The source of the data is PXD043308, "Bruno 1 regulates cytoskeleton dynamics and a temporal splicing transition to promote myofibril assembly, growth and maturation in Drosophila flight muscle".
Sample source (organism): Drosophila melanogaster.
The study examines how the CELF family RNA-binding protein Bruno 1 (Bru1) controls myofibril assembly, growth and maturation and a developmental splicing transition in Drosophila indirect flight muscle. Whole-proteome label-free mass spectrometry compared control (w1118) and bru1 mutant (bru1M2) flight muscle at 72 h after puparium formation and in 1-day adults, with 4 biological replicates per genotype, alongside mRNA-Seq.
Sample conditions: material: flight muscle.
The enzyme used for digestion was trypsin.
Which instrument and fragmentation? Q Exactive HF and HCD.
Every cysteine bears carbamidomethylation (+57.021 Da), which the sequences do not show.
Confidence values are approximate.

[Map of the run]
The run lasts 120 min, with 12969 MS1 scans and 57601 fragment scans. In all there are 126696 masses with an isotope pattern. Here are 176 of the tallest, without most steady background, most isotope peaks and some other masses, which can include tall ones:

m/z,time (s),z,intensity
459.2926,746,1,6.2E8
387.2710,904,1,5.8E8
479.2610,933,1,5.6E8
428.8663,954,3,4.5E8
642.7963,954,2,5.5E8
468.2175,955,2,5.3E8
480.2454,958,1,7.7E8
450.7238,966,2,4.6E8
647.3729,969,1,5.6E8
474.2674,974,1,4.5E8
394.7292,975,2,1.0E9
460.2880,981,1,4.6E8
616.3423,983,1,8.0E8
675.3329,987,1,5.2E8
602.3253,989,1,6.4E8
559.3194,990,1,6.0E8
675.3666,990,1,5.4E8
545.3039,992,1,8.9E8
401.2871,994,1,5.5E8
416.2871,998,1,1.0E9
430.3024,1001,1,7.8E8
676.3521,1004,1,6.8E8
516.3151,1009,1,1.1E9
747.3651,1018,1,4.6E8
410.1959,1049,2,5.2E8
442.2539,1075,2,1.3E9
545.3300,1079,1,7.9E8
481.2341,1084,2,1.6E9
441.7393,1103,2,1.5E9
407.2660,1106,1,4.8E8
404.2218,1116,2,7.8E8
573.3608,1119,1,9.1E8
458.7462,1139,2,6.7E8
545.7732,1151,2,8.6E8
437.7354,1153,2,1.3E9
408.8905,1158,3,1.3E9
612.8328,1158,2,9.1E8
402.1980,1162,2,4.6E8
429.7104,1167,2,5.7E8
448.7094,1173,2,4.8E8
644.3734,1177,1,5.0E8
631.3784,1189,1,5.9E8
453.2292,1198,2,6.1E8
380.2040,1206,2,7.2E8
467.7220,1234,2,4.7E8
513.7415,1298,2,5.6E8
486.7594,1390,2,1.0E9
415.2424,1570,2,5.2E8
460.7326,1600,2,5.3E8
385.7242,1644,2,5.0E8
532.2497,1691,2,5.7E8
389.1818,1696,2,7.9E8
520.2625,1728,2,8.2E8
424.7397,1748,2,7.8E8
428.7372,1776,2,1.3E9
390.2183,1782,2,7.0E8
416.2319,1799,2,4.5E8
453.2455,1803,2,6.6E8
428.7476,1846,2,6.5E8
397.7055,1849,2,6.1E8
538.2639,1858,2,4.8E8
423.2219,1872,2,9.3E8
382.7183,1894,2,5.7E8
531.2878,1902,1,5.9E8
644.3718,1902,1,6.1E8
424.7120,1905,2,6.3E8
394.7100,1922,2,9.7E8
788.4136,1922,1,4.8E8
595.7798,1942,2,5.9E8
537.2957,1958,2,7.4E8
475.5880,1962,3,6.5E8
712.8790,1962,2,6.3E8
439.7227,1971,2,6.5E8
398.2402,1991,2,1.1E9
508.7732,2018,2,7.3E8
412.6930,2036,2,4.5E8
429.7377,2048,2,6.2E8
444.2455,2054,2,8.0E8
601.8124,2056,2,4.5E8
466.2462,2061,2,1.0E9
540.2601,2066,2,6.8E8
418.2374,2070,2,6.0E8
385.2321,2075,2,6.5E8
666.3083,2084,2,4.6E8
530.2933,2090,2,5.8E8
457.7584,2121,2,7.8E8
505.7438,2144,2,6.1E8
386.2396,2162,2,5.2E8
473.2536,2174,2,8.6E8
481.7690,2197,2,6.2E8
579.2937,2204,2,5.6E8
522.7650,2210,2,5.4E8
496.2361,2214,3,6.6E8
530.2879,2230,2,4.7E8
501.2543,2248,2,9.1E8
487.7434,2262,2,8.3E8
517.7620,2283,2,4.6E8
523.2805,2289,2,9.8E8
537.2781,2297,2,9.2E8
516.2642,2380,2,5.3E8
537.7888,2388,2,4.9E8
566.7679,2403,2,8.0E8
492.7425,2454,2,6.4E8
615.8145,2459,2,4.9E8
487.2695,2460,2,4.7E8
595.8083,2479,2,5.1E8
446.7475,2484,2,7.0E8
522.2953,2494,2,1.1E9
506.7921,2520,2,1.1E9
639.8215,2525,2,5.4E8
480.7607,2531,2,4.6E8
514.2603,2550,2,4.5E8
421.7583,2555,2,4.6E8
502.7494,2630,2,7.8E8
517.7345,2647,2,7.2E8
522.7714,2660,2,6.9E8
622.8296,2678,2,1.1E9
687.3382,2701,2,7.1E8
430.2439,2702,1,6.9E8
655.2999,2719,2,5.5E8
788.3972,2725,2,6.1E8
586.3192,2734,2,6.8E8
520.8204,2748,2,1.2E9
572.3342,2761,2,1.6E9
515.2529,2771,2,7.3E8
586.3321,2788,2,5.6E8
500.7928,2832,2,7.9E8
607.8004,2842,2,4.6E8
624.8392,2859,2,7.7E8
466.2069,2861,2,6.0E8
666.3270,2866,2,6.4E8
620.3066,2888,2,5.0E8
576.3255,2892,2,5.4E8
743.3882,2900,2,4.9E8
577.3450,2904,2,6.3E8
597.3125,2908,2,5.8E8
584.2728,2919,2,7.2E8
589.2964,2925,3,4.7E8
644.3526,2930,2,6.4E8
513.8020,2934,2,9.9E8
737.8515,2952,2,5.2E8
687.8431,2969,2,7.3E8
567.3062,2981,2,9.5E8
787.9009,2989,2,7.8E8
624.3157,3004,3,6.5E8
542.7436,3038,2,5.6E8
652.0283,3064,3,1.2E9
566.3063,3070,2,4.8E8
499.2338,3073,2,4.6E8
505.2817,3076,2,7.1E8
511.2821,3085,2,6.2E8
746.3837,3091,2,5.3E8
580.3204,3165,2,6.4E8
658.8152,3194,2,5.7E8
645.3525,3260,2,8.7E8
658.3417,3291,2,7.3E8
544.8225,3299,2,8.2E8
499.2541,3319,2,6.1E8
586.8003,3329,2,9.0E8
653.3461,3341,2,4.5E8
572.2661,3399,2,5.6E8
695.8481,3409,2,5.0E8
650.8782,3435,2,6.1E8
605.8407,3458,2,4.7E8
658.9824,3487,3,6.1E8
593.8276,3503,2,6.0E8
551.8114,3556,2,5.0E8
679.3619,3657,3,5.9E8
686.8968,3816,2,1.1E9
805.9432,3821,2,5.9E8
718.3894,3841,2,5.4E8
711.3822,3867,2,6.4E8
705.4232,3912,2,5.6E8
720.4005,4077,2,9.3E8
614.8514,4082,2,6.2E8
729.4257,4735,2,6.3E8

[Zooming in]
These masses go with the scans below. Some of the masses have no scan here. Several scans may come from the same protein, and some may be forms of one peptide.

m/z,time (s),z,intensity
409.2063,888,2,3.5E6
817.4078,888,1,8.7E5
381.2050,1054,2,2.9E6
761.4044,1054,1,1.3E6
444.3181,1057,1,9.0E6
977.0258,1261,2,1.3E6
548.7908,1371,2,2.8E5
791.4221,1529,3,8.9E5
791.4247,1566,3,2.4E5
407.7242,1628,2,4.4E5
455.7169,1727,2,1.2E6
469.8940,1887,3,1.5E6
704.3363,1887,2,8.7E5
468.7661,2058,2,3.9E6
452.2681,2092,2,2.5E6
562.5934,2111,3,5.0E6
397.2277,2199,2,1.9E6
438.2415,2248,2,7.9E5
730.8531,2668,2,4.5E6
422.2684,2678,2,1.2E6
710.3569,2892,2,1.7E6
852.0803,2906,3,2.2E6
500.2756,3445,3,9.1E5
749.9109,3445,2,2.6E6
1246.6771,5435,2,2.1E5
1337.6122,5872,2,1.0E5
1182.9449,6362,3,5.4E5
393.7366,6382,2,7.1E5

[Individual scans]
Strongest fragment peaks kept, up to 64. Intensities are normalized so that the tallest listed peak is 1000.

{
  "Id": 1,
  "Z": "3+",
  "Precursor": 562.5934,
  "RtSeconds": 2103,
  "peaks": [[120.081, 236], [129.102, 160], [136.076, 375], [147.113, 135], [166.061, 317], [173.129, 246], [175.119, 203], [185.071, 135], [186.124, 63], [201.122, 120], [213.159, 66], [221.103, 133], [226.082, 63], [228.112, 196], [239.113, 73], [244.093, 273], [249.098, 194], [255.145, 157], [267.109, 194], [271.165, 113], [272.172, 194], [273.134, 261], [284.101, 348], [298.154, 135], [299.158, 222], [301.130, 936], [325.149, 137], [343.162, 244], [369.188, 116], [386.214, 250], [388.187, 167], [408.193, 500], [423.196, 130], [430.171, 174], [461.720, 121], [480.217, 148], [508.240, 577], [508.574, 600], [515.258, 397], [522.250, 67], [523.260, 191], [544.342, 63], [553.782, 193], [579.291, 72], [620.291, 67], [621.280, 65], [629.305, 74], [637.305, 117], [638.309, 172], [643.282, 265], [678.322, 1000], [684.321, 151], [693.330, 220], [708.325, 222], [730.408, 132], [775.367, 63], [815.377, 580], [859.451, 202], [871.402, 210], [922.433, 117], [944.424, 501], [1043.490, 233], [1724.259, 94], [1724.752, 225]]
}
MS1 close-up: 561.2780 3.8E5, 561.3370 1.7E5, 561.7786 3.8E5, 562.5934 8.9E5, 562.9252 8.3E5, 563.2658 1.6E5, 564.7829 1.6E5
ID: no reliable match

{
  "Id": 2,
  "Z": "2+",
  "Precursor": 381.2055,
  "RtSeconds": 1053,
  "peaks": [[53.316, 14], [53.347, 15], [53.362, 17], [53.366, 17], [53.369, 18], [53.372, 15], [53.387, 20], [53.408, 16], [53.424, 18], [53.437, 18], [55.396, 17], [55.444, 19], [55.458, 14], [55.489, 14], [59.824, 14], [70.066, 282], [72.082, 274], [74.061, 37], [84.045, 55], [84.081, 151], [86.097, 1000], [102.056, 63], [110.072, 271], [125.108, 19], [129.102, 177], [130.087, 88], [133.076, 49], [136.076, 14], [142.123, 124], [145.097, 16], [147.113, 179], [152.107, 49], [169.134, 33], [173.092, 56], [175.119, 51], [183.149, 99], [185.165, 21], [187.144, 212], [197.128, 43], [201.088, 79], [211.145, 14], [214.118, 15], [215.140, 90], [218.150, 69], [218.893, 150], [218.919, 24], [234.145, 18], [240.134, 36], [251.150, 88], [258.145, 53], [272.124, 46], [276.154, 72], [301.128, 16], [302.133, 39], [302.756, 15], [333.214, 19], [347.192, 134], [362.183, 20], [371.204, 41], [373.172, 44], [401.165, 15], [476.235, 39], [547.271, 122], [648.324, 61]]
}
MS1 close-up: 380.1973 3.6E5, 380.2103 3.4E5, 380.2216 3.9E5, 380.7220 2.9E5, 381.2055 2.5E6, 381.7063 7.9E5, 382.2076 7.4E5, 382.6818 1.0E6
ID: LTAEAEK [near certain]
From: Uncharacterized protein CG45076 (CG45076, C0HK92)
Ions assigned: 147.113 y1+ | 276.154 y2+ | 347.192 y3+ | 476.235 y4+ | 547.271 y5+ | 648.324 y6+ | 215.140 b2+ | 129.102 y1-H2O+ | 130.087 y1-NH3+ | 258.145 y2-H2O+ | 197.128 b2-H2O+ | 187.144 a2+ | 145.097 int. TA-CO | 173.092 int. TA | 201.088 int. AE | 272.124 int. AEA | 302.133 int. TAE | 373.172 int. TAEA | 401.165 int. AEAE | 74.061 imm T | 84.045 imm E-H2O | 84.081 imm K-NH3 | 86.097 imm L/I | 102.056 imm E

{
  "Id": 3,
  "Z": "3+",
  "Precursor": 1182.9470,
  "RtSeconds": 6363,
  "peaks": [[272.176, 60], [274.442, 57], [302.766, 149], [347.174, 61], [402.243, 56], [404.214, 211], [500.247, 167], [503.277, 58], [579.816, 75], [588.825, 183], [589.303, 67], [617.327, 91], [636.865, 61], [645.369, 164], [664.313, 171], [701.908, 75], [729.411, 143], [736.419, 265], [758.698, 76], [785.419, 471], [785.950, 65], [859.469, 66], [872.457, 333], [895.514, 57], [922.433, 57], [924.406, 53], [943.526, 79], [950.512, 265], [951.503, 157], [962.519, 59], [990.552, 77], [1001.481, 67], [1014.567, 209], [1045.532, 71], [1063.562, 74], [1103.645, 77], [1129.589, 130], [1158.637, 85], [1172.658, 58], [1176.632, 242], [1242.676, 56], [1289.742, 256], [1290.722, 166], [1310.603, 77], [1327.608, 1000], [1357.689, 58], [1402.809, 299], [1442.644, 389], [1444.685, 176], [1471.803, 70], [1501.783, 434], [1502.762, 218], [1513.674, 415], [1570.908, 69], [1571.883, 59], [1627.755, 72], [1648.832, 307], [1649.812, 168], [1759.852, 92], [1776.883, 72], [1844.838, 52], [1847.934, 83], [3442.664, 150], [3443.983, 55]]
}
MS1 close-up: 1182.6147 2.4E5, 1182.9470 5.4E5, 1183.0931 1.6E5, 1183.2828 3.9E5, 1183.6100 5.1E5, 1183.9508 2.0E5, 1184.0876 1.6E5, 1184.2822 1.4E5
ID: WLPVHTVETILISVISMLADPNDESPANVDAAK isolated at M+1 [near certain]
From: E2 ubiquitin-conjugating enzyme (BcDNA:RE63412, Q8SYG3)
Ions assigned: 404.214 y4+ | 503.277 y5+ | 617.327 y6+ | 785.419 y8+ | 872.457 y9+ | 1001.481 y10+ | 1327.608 y13+ | 664.313 y13++ | 1442.644 y14+ | 1513.674 y15+ | 1844.838 y18+ | 962.519 b8+ | 1063.562 b9+ | 1176.632 b10+ | 588.825 b10++ | 1289.742 b11+ | 645.369 b11++ | 1402.809 b12+ | 701.908 b12++ | 1158.637 b21++ | 1310.603 y13-NH3+ | 1045.532 b9-H2O+ | 579.816 b10-H2O++ | 736.419 b13-H2O++ | 1570.908 b14-H2O+ | 785.950 b14-H2O++ | 272.176 a2+

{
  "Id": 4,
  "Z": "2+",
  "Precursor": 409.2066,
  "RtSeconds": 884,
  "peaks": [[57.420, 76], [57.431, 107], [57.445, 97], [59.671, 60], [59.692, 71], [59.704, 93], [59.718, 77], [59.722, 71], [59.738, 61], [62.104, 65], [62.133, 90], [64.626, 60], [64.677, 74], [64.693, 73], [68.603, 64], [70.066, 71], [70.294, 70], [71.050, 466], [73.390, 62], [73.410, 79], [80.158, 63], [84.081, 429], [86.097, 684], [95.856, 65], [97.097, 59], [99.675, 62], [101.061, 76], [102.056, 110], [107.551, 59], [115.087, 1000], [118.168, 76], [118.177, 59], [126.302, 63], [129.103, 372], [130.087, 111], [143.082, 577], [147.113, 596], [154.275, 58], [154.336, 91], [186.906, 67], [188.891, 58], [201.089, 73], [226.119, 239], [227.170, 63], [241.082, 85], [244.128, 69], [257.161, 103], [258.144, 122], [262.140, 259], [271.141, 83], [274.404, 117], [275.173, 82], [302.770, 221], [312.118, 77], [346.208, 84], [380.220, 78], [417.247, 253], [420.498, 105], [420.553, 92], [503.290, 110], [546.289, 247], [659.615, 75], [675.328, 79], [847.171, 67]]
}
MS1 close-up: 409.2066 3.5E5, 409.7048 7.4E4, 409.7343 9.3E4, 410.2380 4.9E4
ID: AAEEAAQK [near certain]
From: Uncharacterized protein CG45076 (CG45076, C0HK92)
Ions assigned: 147.113 y1+ | 275.173 y2+ | 346.208 y3+ | 417.247 y4+ | 546.289 y5+ | 675.328 y6+ | 143.082 b2+ | 129.103 y1-H2O+ | 130.087 y1-NH3+ | 257.161 y2-H2O+ | 258.144 y2-NH3+ | 115.087 a2+ | 244.128 a3+ | 271.141 int. AAQ | 84.081 imm K-NH3 | 102.056 imm E

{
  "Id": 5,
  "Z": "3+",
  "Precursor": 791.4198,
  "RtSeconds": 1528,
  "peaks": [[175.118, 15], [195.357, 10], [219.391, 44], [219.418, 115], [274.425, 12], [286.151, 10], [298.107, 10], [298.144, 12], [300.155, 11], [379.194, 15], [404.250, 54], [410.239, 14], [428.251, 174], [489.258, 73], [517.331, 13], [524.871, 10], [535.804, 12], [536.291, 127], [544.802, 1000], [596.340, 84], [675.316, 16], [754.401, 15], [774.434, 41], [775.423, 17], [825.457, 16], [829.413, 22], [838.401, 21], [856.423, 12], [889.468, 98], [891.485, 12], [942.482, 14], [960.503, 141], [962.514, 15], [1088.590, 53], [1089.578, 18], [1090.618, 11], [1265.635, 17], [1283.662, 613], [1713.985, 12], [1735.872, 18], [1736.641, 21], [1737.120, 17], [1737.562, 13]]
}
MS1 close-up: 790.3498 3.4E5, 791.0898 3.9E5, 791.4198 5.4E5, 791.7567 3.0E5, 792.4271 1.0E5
ID: unidentified

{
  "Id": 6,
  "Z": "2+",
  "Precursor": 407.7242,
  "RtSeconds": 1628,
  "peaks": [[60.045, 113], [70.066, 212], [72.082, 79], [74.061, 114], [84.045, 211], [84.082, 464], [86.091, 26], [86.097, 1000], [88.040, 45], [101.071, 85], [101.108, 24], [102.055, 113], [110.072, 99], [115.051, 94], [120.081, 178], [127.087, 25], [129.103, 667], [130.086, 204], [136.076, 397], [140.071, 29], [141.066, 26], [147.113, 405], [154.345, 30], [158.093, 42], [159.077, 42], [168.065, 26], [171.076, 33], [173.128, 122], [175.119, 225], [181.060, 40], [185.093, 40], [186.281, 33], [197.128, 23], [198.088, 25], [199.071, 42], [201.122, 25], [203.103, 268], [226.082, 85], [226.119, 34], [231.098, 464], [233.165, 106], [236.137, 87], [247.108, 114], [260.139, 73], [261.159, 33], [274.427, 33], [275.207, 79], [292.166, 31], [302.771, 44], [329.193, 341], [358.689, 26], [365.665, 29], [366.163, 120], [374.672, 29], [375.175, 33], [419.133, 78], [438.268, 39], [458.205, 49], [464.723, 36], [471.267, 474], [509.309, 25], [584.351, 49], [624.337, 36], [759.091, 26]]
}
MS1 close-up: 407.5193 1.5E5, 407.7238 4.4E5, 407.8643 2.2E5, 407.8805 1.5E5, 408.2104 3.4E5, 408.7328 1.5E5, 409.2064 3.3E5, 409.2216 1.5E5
ID: TEIPQAR [likely]
From: FI01423p (GstE3, A1ZB68), if the peptide is right
Ions assigned: 175.119 y1+ | 471.267 y4+ | 236.137 y4++ | 584.351 y5+ | 231.098 b2+ | 158.093 y1-NH3+ | 74.061 a1+ | 203.103 a2+ | 70.066 imm P | 84.045 imm E-H2O | 86.097 imm L/I | 101.071 imm Q | 102.055 imm E

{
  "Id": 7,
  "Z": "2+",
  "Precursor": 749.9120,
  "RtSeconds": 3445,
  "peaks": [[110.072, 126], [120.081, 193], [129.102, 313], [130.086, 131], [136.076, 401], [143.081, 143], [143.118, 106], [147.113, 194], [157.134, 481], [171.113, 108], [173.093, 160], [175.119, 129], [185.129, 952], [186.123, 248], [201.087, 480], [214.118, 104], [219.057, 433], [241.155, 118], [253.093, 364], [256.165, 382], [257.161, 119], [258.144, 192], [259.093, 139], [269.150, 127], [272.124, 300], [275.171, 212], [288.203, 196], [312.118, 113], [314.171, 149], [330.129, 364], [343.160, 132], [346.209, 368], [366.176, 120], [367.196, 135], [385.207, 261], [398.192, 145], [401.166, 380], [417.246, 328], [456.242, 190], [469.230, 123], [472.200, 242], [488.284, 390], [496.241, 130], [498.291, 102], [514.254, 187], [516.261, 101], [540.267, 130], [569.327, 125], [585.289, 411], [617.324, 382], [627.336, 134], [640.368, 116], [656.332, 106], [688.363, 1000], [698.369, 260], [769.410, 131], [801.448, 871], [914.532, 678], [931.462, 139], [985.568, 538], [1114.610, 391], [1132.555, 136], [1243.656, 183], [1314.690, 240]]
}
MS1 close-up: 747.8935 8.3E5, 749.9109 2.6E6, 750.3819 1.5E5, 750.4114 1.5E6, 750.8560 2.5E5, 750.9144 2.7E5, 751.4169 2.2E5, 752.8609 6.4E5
ID: IAAEEALLAEAAAQK [near certain]
From: Uncharacterized protein CG45076 (CG45076, C0HK92)
Ions assigned: 147.113 y1+ | 275.171 y2+ | 346.209 y3+ | 417.246 y4+ | 488.284 y5+ | 617.324 y6+ | 688.363 y7+ | 801.448 y8+ | 914.532 y9+ | 985.568 y10+ | 1114.610 y11+ | 1243.656 y12+ | 1314.690 y13+ | 185.129 b2+ | 256.165 b3+ | 385.207 b4+ | 514.254 b5+ | 585.289 b6+ | 698.369 b7+ | 129.102 y1-H2O+ | 130.086 y1-NH3+ | 257.161 y2-H2O+ | 258.144 y2-NH3+ | 367.196 b4-H2O+ | 496.241 b5-H2O+ | 157.134 a2+ | 143.081 int. AA | 173.093 int. AE-CO | 201.087 int. AE | 214.118 int. AAA | 259.093 int. EE | 272.124 int. AAE | 312.118 int. AEE-H2O | 314.171 int. EAL | 330.129 int. AEE | 343.160 int. AEAA | 401.166 int. AAEE

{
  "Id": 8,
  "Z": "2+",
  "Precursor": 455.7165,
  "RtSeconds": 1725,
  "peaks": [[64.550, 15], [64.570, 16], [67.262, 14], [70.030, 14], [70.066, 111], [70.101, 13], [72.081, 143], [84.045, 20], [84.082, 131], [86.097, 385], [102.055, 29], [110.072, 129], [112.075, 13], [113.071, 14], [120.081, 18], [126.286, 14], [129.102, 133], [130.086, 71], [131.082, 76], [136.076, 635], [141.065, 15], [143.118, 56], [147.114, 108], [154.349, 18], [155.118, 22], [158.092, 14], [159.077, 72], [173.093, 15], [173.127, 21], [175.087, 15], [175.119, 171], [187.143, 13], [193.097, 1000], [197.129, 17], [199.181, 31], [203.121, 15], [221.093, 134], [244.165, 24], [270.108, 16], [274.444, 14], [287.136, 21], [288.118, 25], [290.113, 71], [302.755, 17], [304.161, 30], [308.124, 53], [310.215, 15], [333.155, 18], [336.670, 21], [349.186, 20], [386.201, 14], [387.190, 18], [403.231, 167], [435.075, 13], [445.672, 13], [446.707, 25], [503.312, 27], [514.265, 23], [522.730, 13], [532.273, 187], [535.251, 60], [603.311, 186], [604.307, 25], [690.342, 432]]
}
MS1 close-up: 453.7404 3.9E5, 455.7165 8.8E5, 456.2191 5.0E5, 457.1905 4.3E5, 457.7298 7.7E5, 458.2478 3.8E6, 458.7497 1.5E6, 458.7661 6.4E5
ID: GYSAEVER [near certain]
From: Peptide deformylase (CG6482, Q9VGY2)
Ions assigned: 175.119 y1+ | 304.161 y2+ | 403.231 y3+ | 532.273 y4+ | 603.311 y5+ | 690.342 y6+ | 221.093 b2+ | 308.124 b3+ | 158.092 y1-NH3+ | 287.136 y2-NH3+ | 386.201 y3-NH3+ | 514.265 y4-H2O+ | 336.670 y6-H2O++ | 290.113 b3-H2O+ | 193.097 a2+ | 131.082 int. SA-CO | 141.065 int. SA-H2O | 159.077 int. SA | 270.108 int. SAE-H2O | 288.118 int. SAE | 387.190 int. SAEV | 72.081 imm V | 84.045 imm E-H2O | 102.055 imm E | 136.076 imm Y

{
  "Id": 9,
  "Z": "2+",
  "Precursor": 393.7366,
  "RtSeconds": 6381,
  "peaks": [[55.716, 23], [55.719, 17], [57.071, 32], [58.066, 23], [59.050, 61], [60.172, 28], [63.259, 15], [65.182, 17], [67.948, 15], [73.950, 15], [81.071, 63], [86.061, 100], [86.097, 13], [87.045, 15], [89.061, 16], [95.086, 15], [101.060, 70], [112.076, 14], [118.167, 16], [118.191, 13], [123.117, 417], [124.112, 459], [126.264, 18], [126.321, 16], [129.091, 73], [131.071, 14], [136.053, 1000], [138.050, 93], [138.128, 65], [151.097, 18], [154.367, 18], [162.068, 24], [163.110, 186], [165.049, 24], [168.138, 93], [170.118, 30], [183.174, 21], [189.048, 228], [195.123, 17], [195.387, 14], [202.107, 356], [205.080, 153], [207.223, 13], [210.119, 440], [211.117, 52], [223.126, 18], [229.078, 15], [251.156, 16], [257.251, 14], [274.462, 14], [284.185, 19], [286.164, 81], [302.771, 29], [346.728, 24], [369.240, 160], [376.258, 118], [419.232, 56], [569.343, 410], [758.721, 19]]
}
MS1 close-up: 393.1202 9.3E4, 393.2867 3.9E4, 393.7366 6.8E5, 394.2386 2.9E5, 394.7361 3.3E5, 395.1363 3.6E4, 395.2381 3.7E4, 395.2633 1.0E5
ID: none found

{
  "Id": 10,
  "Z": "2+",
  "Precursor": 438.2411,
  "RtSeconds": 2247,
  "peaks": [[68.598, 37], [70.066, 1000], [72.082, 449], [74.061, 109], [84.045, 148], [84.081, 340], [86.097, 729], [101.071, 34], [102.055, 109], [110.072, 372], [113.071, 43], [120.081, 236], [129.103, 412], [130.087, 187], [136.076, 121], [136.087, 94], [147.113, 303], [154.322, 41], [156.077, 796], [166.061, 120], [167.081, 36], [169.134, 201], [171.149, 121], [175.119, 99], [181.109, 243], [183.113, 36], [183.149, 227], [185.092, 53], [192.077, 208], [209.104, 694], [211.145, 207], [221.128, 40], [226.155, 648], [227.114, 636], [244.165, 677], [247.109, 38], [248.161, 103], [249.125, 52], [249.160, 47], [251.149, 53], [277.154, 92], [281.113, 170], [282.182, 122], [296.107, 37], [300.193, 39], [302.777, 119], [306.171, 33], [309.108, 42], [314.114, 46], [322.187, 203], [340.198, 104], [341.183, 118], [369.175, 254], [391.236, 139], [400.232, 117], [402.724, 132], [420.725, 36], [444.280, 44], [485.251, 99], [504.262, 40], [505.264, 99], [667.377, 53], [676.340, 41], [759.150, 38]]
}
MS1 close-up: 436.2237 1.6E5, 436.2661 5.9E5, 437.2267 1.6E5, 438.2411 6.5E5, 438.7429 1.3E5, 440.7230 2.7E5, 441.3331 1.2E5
ID: AHLYFPK [near certain]
From: E2 ubiquitin-conjugating enzyme (BcDNA:RE63412, Q8SYG3)
Ions assigned: 147.113 y1+ | 244.165 y2+ | 391.236 y3+ | 667.377 y5+ | 402.724 y6++ | 209.104 b2+ | 322.187 b3+ | 485.251 b4+ | 129.103 y1-H2O+ | 130.087 y1-NH3+ | 226.155 y2-H2O+ | 181.109 a2+ | 249.160 int. LY-CO | 251.149 int. HL | 277.154 int. LY | 70.066 imm P | 84.081 imm K-NH3 | 86.097 imm L/I | 110.072 imm H | 120.081 imm F | 136.076 imm Y

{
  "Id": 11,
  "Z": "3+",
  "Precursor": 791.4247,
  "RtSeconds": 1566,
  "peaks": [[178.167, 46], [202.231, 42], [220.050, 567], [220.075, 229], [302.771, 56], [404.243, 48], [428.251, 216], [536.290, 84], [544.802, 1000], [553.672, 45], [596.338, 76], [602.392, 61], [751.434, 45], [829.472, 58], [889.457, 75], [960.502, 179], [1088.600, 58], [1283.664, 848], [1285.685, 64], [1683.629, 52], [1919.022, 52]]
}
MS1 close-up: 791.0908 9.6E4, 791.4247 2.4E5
ID: no peptide assigned

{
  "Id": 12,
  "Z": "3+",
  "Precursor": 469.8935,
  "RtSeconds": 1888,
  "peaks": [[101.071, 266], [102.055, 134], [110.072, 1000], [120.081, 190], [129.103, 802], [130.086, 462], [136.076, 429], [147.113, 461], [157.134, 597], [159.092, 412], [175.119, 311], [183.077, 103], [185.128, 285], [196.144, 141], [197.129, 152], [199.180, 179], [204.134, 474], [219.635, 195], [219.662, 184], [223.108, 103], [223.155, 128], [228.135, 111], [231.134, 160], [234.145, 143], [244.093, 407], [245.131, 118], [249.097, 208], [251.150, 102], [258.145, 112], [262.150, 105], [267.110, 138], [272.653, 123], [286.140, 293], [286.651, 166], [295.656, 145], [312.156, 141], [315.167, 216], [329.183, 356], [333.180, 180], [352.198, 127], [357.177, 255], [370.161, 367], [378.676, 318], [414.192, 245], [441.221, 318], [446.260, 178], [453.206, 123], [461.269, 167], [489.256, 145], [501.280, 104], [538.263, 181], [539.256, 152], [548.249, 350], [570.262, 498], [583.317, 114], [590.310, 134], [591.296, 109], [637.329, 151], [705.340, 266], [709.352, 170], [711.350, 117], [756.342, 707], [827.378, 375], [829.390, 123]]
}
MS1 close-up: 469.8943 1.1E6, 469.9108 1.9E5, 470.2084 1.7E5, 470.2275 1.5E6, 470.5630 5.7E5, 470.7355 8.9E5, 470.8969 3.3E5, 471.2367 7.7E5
ID: IAQHEMDHLEGK [near certain]
From: Peptide deformylase (CG6482, Q9VGY2)
Ions assigned: 147.113 y1+ | 204.134 y2+ | 333.180 y3+ | 446.260 y4+ | 583.317 y5+ | 829.390 y7+ | 548.249 y9++ | 185.128 b2+ | 538.263 b9++ | 129.103 y1-H2O+ | 130.086 y1-NH3+ | 315.167 y3-H2O+ | 157.134 a2+ | 101.071 imm Q | 102.055 imm E | 110.072 imm H

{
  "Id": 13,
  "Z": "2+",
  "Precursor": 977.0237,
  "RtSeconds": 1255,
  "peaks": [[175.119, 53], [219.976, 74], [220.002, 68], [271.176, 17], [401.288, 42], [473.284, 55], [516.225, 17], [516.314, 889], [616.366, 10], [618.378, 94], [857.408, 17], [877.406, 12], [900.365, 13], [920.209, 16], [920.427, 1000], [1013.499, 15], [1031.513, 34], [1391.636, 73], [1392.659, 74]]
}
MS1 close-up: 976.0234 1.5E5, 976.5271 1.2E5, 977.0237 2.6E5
ID: unassigned

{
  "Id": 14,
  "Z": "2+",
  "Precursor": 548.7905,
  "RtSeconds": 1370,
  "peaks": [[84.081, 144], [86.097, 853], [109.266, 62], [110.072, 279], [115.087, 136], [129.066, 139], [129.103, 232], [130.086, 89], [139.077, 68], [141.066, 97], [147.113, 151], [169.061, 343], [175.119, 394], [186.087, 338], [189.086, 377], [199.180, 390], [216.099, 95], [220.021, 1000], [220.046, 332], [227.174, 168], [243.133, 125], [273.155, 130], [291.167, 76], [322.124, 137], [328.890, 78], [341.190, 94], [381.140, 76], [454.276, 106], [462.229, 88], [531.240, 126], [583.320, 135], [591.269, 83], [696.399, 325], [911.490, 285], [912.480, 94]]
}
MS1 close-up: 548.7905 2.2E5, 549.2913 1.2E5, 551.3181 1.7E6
ID: GQSQIELGHK [near certain]
From: FI17814p1 (plx, E1JJ52)
Ions assigned: 147.113 y1+ | 341.190 y3+ | 454.276 y4+ | 583.320 y5+ | 696.399 y6+ | 911.490 y8+ | 186.087 b2+ | 129.103 y1-H2O+ | 130.086 y1-NH3+ | 169.061 b2-NH3+ | 84.081 imm K-NH3 | 86.097 imm L/I | 110.072 imm H

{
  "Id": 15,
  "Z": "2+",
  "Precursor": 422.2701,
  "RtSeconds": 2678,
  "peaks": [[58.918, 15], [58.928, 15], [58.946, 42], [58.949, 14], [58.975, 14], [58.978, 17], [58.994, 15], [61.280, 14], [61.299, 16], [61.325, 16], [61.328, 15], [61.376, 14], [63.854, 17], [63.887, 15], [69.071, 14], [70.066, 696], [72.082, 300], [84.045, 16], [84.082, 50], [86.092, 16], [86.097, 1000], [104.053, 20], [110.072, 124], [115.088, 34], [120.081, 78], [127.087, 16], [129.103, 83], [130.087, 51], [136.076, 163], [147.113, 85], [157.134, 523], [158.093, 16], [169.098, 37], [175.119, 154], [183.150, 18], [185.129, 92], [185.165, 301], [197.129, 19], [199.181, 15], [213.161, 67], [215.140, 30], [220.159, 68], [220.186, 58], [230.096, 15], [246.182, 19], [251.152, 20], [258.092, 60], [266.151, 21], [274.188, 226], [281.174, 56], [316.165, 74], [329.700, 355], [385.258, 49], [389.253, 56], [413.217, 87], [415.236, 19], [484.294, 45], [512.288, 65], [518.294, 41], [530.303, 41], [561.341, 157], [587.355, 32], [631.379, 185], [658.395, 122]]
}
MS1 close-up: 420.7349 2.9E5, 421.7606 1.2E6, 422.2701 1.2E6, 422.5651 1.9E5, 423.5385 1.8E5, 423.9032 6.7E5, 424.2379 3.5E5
ID: LVIENKK [toss-up] or VILETLR [long shot]
From: LYR motif-containing protein 4 homolog (bcn92, O46098), if the peptide is right
Ions assigned (top candidate): 147.113 y1+ | 389.253 y3+ | 518.294 y4+ | 631.379 y5+ | 213.161 b2+ | 129.103 y1-H2O+ | 130.087 y1-NH3+ | 185.165 a2+ | 72.082 imm V | 84.045 imm E-H2O | 84.082 imm K-NH3 | 86.097 imm L/I

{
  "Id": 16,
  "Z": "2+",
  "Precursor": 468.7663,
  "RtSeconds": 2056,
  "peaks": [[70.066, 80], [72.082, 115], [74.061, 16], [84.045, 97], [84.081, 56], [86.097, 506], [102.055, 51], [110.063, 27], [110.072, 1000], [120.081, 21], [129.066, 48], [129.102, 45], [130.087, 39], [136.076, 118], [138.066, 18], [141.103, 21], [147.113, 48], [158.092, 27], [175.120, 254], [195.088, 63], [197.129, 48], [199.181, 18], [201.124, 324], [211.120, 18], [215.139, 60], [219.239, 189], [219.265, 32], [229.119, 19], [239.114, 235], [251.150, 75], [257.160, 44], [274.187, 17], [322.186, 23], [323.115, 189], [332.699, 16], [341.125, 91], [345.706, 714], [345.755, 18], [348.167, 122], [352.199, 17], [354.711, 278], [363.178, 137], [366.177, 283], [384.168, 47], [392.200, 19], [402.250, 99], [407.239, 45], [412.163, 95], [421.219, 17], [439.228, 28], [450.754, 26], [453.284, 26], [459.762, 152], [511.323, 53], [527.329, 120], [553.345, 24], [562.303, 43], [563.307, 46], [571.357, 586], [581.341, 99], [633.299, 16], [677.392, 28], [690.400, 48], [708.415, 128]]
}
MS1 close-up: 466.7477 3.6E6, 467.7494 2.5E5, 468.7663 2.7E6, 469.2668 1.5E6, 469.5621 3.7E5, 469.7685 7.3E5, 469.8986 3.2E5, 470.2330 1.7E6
ID: DLHTPVVR [very likely]
From: Uncharacterized protein CG45076 (CG45076, C0HK92)
Ions assigned: 175.120 y1+ | 274.187 y2+ | 571.357 y5+ | 708.415 y6+ | 354.711 y6++ | 229.119 b2+ | 366.177 b3+ | 158.092 y1-NH3+ | 257.160 y2-NH3+ | 453.284 y4-NH3+ | 553.345 y5-H2O+ | 690.400 y6-H2O+ | 345.706 y6-H2O++ | 402.250 y7-H2O++ | 348.167 b3-H2O+ | 201.124 a2+ | 459.762 precursor-H2O++ | 197.129 int. PV | 211.120 int. HT-CO | 239.114 int. HT | 251.150 int. LH | 352.199 int. LHT | 70.066 imm P | 72.082 imm V | 74.061 imm T | 86.097 imm L/I | 110.072 imm H

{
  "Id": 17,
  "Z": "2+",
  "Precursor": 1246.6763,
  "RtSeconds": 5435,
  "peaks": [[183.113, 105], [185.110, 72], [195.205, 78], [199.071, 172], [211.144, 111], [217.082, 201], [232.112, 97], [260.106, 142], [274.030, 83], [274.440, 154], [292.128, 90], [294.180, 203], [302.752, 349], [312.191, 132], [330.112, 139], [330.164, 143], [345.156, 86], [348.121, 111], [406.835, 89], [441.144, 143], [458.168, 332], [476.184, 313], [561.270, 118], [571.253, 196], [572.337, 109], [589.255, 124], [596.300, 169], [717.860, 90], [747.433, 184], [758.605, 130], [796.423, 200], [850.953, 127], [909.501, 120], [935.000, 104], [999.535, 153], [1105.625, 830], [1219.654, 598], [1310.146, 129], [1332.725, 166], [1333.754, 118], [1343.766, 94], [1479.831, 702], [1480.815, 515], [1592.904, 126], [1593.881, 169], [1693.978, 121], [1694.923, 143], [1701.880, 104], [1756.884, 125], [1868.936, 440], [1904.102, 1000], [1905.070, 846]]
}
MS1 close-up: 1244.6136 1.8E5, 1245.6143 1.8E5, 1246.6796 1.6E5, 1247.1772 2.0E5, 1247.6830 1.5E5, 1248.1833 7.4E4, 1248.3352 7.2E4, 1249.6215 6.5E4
ID: QMSELPLTIFINPVLTVTNYAK [near certain]
From: Peptide deformylase (CG6482, Q9VGY2)
Ions assigned: 596.300 y5+ | 796.423 y7+ | 909.501 y8+ | 1105.625 y10+ | 1219.654 y11+ | 1479.831 y13+ | 1592.904 y14+ | 1693.978 y15+ | 1904.102 y17+ | 260.106 b2+ | 476.184 b4+ | 589.255 b5+ | 330.112 b3-NH3+ | 458.168 b4-H2O+ | 571.253 b5-H2O+ | 232.112 a2+ | 561.270 a5+ | 199.071 int. SE-H2O | 211.144 int. LP | 217.082 int. SE | 294.180 int. PLT-H2O | 312.191 int. PLT | 330.164 int. SEL | 348.121 int. MSE

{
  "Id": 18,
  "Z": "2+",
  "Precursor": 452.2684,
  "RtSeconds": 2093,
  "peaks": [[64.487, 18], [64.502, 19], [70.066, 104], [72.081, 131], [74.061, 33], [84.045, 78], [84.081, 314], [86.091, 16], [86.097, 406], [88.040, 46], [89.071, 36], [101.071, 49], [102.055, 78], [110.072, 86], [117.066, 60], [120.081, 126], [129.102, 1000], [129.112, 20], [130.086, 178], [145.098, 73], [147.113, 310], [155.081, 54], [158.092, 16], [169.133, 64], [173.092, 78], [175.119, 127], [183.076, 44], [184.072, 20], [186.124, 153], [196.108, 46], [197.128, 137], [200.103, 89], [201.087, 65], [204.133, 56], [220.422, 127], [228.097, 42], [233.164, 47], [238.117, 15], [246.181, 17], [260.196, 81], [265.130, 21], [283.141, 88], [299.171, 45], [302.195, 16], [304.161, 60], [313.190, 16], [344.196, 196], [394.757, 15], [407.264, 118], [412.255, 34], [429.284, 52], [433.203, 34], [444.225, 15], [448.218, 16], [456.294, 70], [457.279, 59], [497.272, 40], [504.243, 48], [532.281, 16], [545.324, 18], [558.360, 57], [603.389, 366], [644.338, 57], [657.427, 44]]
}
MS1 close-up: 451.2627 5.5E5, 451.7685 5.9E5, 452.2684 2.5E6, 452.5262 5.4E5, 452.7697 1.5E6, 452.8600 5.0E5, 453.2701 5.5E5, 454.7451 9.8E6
ID: DGKPVFLK [near certain]
From: Cytochrome c oxidase subunit 7A, mitochondrial (COX7A, Q9VHS2)
Ions assigned: 147.113 y1+ | 260.196 y2+ | 407.264 y3+ | 603.389 y5+ | 302.195 y5++ | 394.757 y7++ | 497.272 b5+ | 644.338 b6+ | 129.102 y1-H2O+ | 130.086 y1-NH3+ | 283.141 b3-H2O+ | 88.040 a1+ | 344.196 int. PVF | 457.279 int. PVFL | 70.066 imm P | 72.081 imm V | 84.081 imm K-NH3 | 86.097 imm L/I | 120.081 imm F

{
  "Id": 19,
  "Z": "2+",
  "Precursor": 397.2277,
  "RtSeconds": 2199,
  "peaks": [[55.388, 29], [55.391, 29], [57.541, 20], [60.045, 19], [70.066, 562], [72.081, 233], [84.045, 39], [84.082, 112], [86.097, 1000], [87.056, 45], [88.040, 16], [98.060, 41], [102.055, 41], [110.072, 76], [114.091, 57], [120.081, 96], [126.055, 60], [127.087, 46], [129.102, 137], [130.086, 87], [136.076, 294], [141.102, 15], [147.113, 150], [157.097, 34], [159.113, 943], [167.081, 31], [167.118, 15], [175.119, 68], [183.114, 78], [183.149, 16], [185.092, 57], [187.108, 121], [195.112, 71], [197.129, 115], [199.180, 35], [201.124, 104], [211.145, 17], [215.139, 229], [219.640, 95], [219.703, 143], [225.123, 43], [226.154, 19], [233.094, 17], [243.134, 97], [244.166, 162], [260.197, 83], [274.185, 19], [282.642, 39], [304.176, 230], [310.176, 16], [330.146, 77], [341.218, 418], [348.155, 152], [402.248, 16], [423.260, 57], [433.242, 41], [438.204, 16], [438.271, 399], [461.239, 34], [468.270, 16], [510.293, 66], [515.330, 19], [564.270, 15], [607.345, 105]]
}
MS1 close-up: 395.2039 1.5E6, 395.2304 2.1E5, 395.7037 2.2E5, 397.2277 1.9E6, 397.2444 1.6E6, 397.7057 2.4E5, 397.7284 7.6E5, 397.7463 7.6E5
ID: SVPSYLK [near certain]
From: Uncharacterized protein CG45076 (CG45076, C0HK92)
Ions assigned: 147.113 y1+ | 260.197 y2+ | 423.260 y3+ | 510.293 y4+ | 607.345 y5+ | 304.176 y5++ | 187.108 b2+ | 129.102 y1-H2O+ | 130.086 y1-NH3+ | 60.045 a1+ | 159.113 a2+ | 157.097 int. PS-CO | 167.081 int. PS-H2O | 185.092 int. PS | 197.129 int. VP | 330.146 int. PSY-H2O | 348.155 int. PSY | 461.239 int. PSYL | 70.066 imm P | 72.081 imm V | 84.082 imm K-NH3 | 86.097 imm L/I | 136.076 imm Y

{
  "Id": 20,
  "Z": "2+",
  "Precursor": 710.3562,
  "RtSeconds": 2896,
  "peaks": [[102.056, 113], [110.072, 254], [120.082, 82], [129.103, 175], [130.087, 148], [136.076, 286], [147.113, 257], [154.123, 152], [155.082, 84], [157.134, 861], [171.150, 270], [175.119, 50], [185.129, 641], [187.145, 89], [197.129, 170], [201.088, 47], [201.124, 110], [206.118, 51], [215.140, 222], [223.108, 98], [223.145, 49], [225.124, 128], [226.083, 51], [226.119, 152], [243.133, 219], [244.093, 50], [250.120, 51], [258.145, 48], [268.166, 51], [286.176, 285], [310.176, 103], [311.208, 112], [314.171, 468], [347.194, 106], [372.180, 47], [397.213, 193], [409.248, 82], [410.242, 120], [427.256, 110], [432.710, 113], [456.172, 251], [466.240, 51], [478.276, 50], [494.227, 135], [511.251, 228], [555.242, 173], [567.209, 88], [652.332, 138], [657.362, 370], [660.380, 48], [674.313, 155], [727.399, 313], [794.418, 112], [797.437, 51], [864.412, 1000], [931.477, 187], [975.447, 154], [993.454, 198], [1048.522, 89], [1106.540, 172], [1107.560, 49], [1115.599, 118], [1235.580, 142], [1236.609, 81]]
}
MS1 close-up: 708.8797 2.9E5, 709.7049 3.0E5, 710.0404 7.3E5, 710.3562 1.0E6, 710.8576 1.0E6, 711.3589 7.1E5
ID: AIELEPDNEVYK [near certain]
From: LD24721p (Sgt, Q9VJD4)
Ions assigned: 147.113 y1+ | 310.176 y2+ | 409.248 y3+ | 652.332 y5+ | 864.412 y7+ | 432.710 y7++ | 993.454 y8+ | 1106.540 y9+ | 1235.580 y10+ | 185.129 b2+ | 314.171 b3+ | 427.256 b4+ | 129.103 y1-H2O+ | 130.087 y1-NH3+ | 975.447 y8-H2O+ | 157.134 a2+ | 286.176 a3+ | 215.140 int. IE-CO | 225.124 int. IE-H2O | 226.083 int. NE-H2O | 243.133 int. IE | 244.093 int. NE | 372.180 int. ELE | 456.172 int. EPDN | 555.242 int. PDNEV | 102.056 imm E | 136.076 imm Y

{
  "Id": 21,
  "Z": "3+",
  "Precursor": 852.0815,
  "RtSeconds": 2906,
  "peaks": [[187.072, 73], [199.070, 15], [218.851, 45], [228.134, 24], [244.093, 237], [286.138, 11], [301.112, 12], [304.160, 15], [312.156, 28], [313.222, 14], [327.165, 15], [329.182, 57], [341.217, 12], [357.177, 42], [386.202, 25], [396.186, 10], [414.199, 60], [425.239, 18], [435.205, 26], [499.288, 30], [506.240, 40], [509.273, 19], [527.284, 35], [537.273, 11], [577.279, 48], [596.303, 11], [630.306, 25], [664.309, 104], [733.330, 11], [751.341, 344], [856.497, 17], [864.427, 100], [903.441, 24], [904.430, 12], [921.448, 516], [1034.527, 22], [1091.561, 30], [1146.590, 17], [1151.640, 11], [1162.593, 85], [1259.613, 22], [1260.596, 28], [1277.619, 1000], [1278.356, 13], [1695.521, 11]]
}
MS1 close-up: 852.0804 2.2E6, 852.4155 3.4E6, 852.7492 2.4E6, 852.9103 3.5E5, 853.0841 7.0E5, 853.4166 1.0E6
ID: not identified

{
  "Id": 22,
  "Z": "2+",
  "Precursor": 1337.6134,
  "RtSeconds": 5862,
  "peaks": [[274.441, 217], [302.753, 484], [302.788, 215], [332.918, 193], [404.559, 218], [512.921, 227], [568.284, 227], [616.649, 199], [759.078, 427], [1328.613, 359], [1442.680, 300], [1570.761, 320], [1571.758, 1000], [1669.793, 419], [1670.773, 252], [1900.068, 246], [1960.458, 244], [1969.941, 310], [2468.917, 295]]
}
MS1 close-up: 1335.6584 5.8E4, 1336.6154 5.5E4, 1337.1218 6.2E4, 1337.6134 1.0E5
ID: unidentified

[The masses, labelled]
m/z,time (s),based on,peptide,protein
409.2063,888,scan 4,AAEEAAQK,CG45076
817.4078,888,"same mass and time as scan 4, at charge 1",AAEEAAQK,CG45076
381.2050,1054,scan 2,LTAEAEK,CG45076
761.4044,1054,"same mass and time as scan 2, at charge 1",LTAEAEK,CG45076
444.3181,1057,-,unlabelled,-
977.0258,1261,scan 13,unlabelled,-
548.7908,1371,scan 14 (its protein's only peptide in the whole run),GQSQIELGHK,plx (rests on one peptide)
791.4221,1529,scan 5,unlabelled,-
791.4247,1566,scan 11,unlabelled,-
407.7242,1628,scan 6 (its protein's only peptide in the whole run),TEIPQAR (uncertain),"GstE3, if the peptide is right (rests on one peptide)"
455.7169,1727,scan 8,GYSAEVER,Peptide deformylase (Q9VGY2)
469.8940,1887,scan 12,IAQHEMDHLEGK,Peptide deformylase (Q9VGY2)
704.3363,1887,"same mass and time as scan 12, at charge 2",IAQHEMDHLEGK,Peptide deformylase (Q9VGY2)
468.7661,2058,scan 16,DLHTPVVR,CG45076
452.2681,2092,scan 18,DGKPVFLK,COX7A
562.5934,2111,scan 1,unlabelled,-
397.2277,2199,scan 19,SVPSYLK,CG45076
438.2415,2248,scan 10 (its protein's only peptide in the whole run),AHLYFPK,E2 ubiquitin-conjugating enzyme (Q8SYG3) (rests on one peptide)
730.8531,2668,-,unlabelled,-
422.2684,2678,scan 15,LVIENKK (uncertain),"bcn92, if the peptide is right"
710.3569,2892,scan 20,AIELEPDNEVYK,Sgt
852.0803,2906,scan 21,unlabelled,-
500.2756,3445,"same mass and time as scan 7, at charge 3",IAAEEALLAEAAAQK,CG45076
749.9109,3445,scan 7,IAAEEALLAEAAAQK,CG45076
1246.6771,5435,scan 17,QMSELPLTIFINPVLTVTNYAK,Peptide deformylase (Q9VGY2)
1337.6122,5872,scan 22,unlabelled,-
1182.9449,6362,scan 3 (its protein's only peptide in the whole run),WLPVHTVETILISVISMLADPNDESPANVDAAK isolated at M+1,E2 ubiquitin-conjugating enzyme (Q8SYG3) (rests on one peptide)
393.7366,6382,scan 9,unlabelled,-

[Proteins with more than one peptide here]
- Scans 2, 4, 7, 16 and 19: 5 peptides of Uncharacterized protein CG45076 (CG45076, C0HK92). These scans cover residues 171-177, 217-224, 356-362, 378-392 and 448-455 of its 619 residues.
- Scans 3 and 10: 2 peptides of E2 ubiquitin-conjugating enzyme (BcDNA:RE63412, Q8SYG3). These scans cover residues 57-63 and 111-143 of its 168 residues.
- Scans 8, 12 and 17: 3 peptides of Peptide deformylase (CG6482, Q9VGY2). These scans cover residues 128-149, 161-168 and 195-206 of its 238 residues.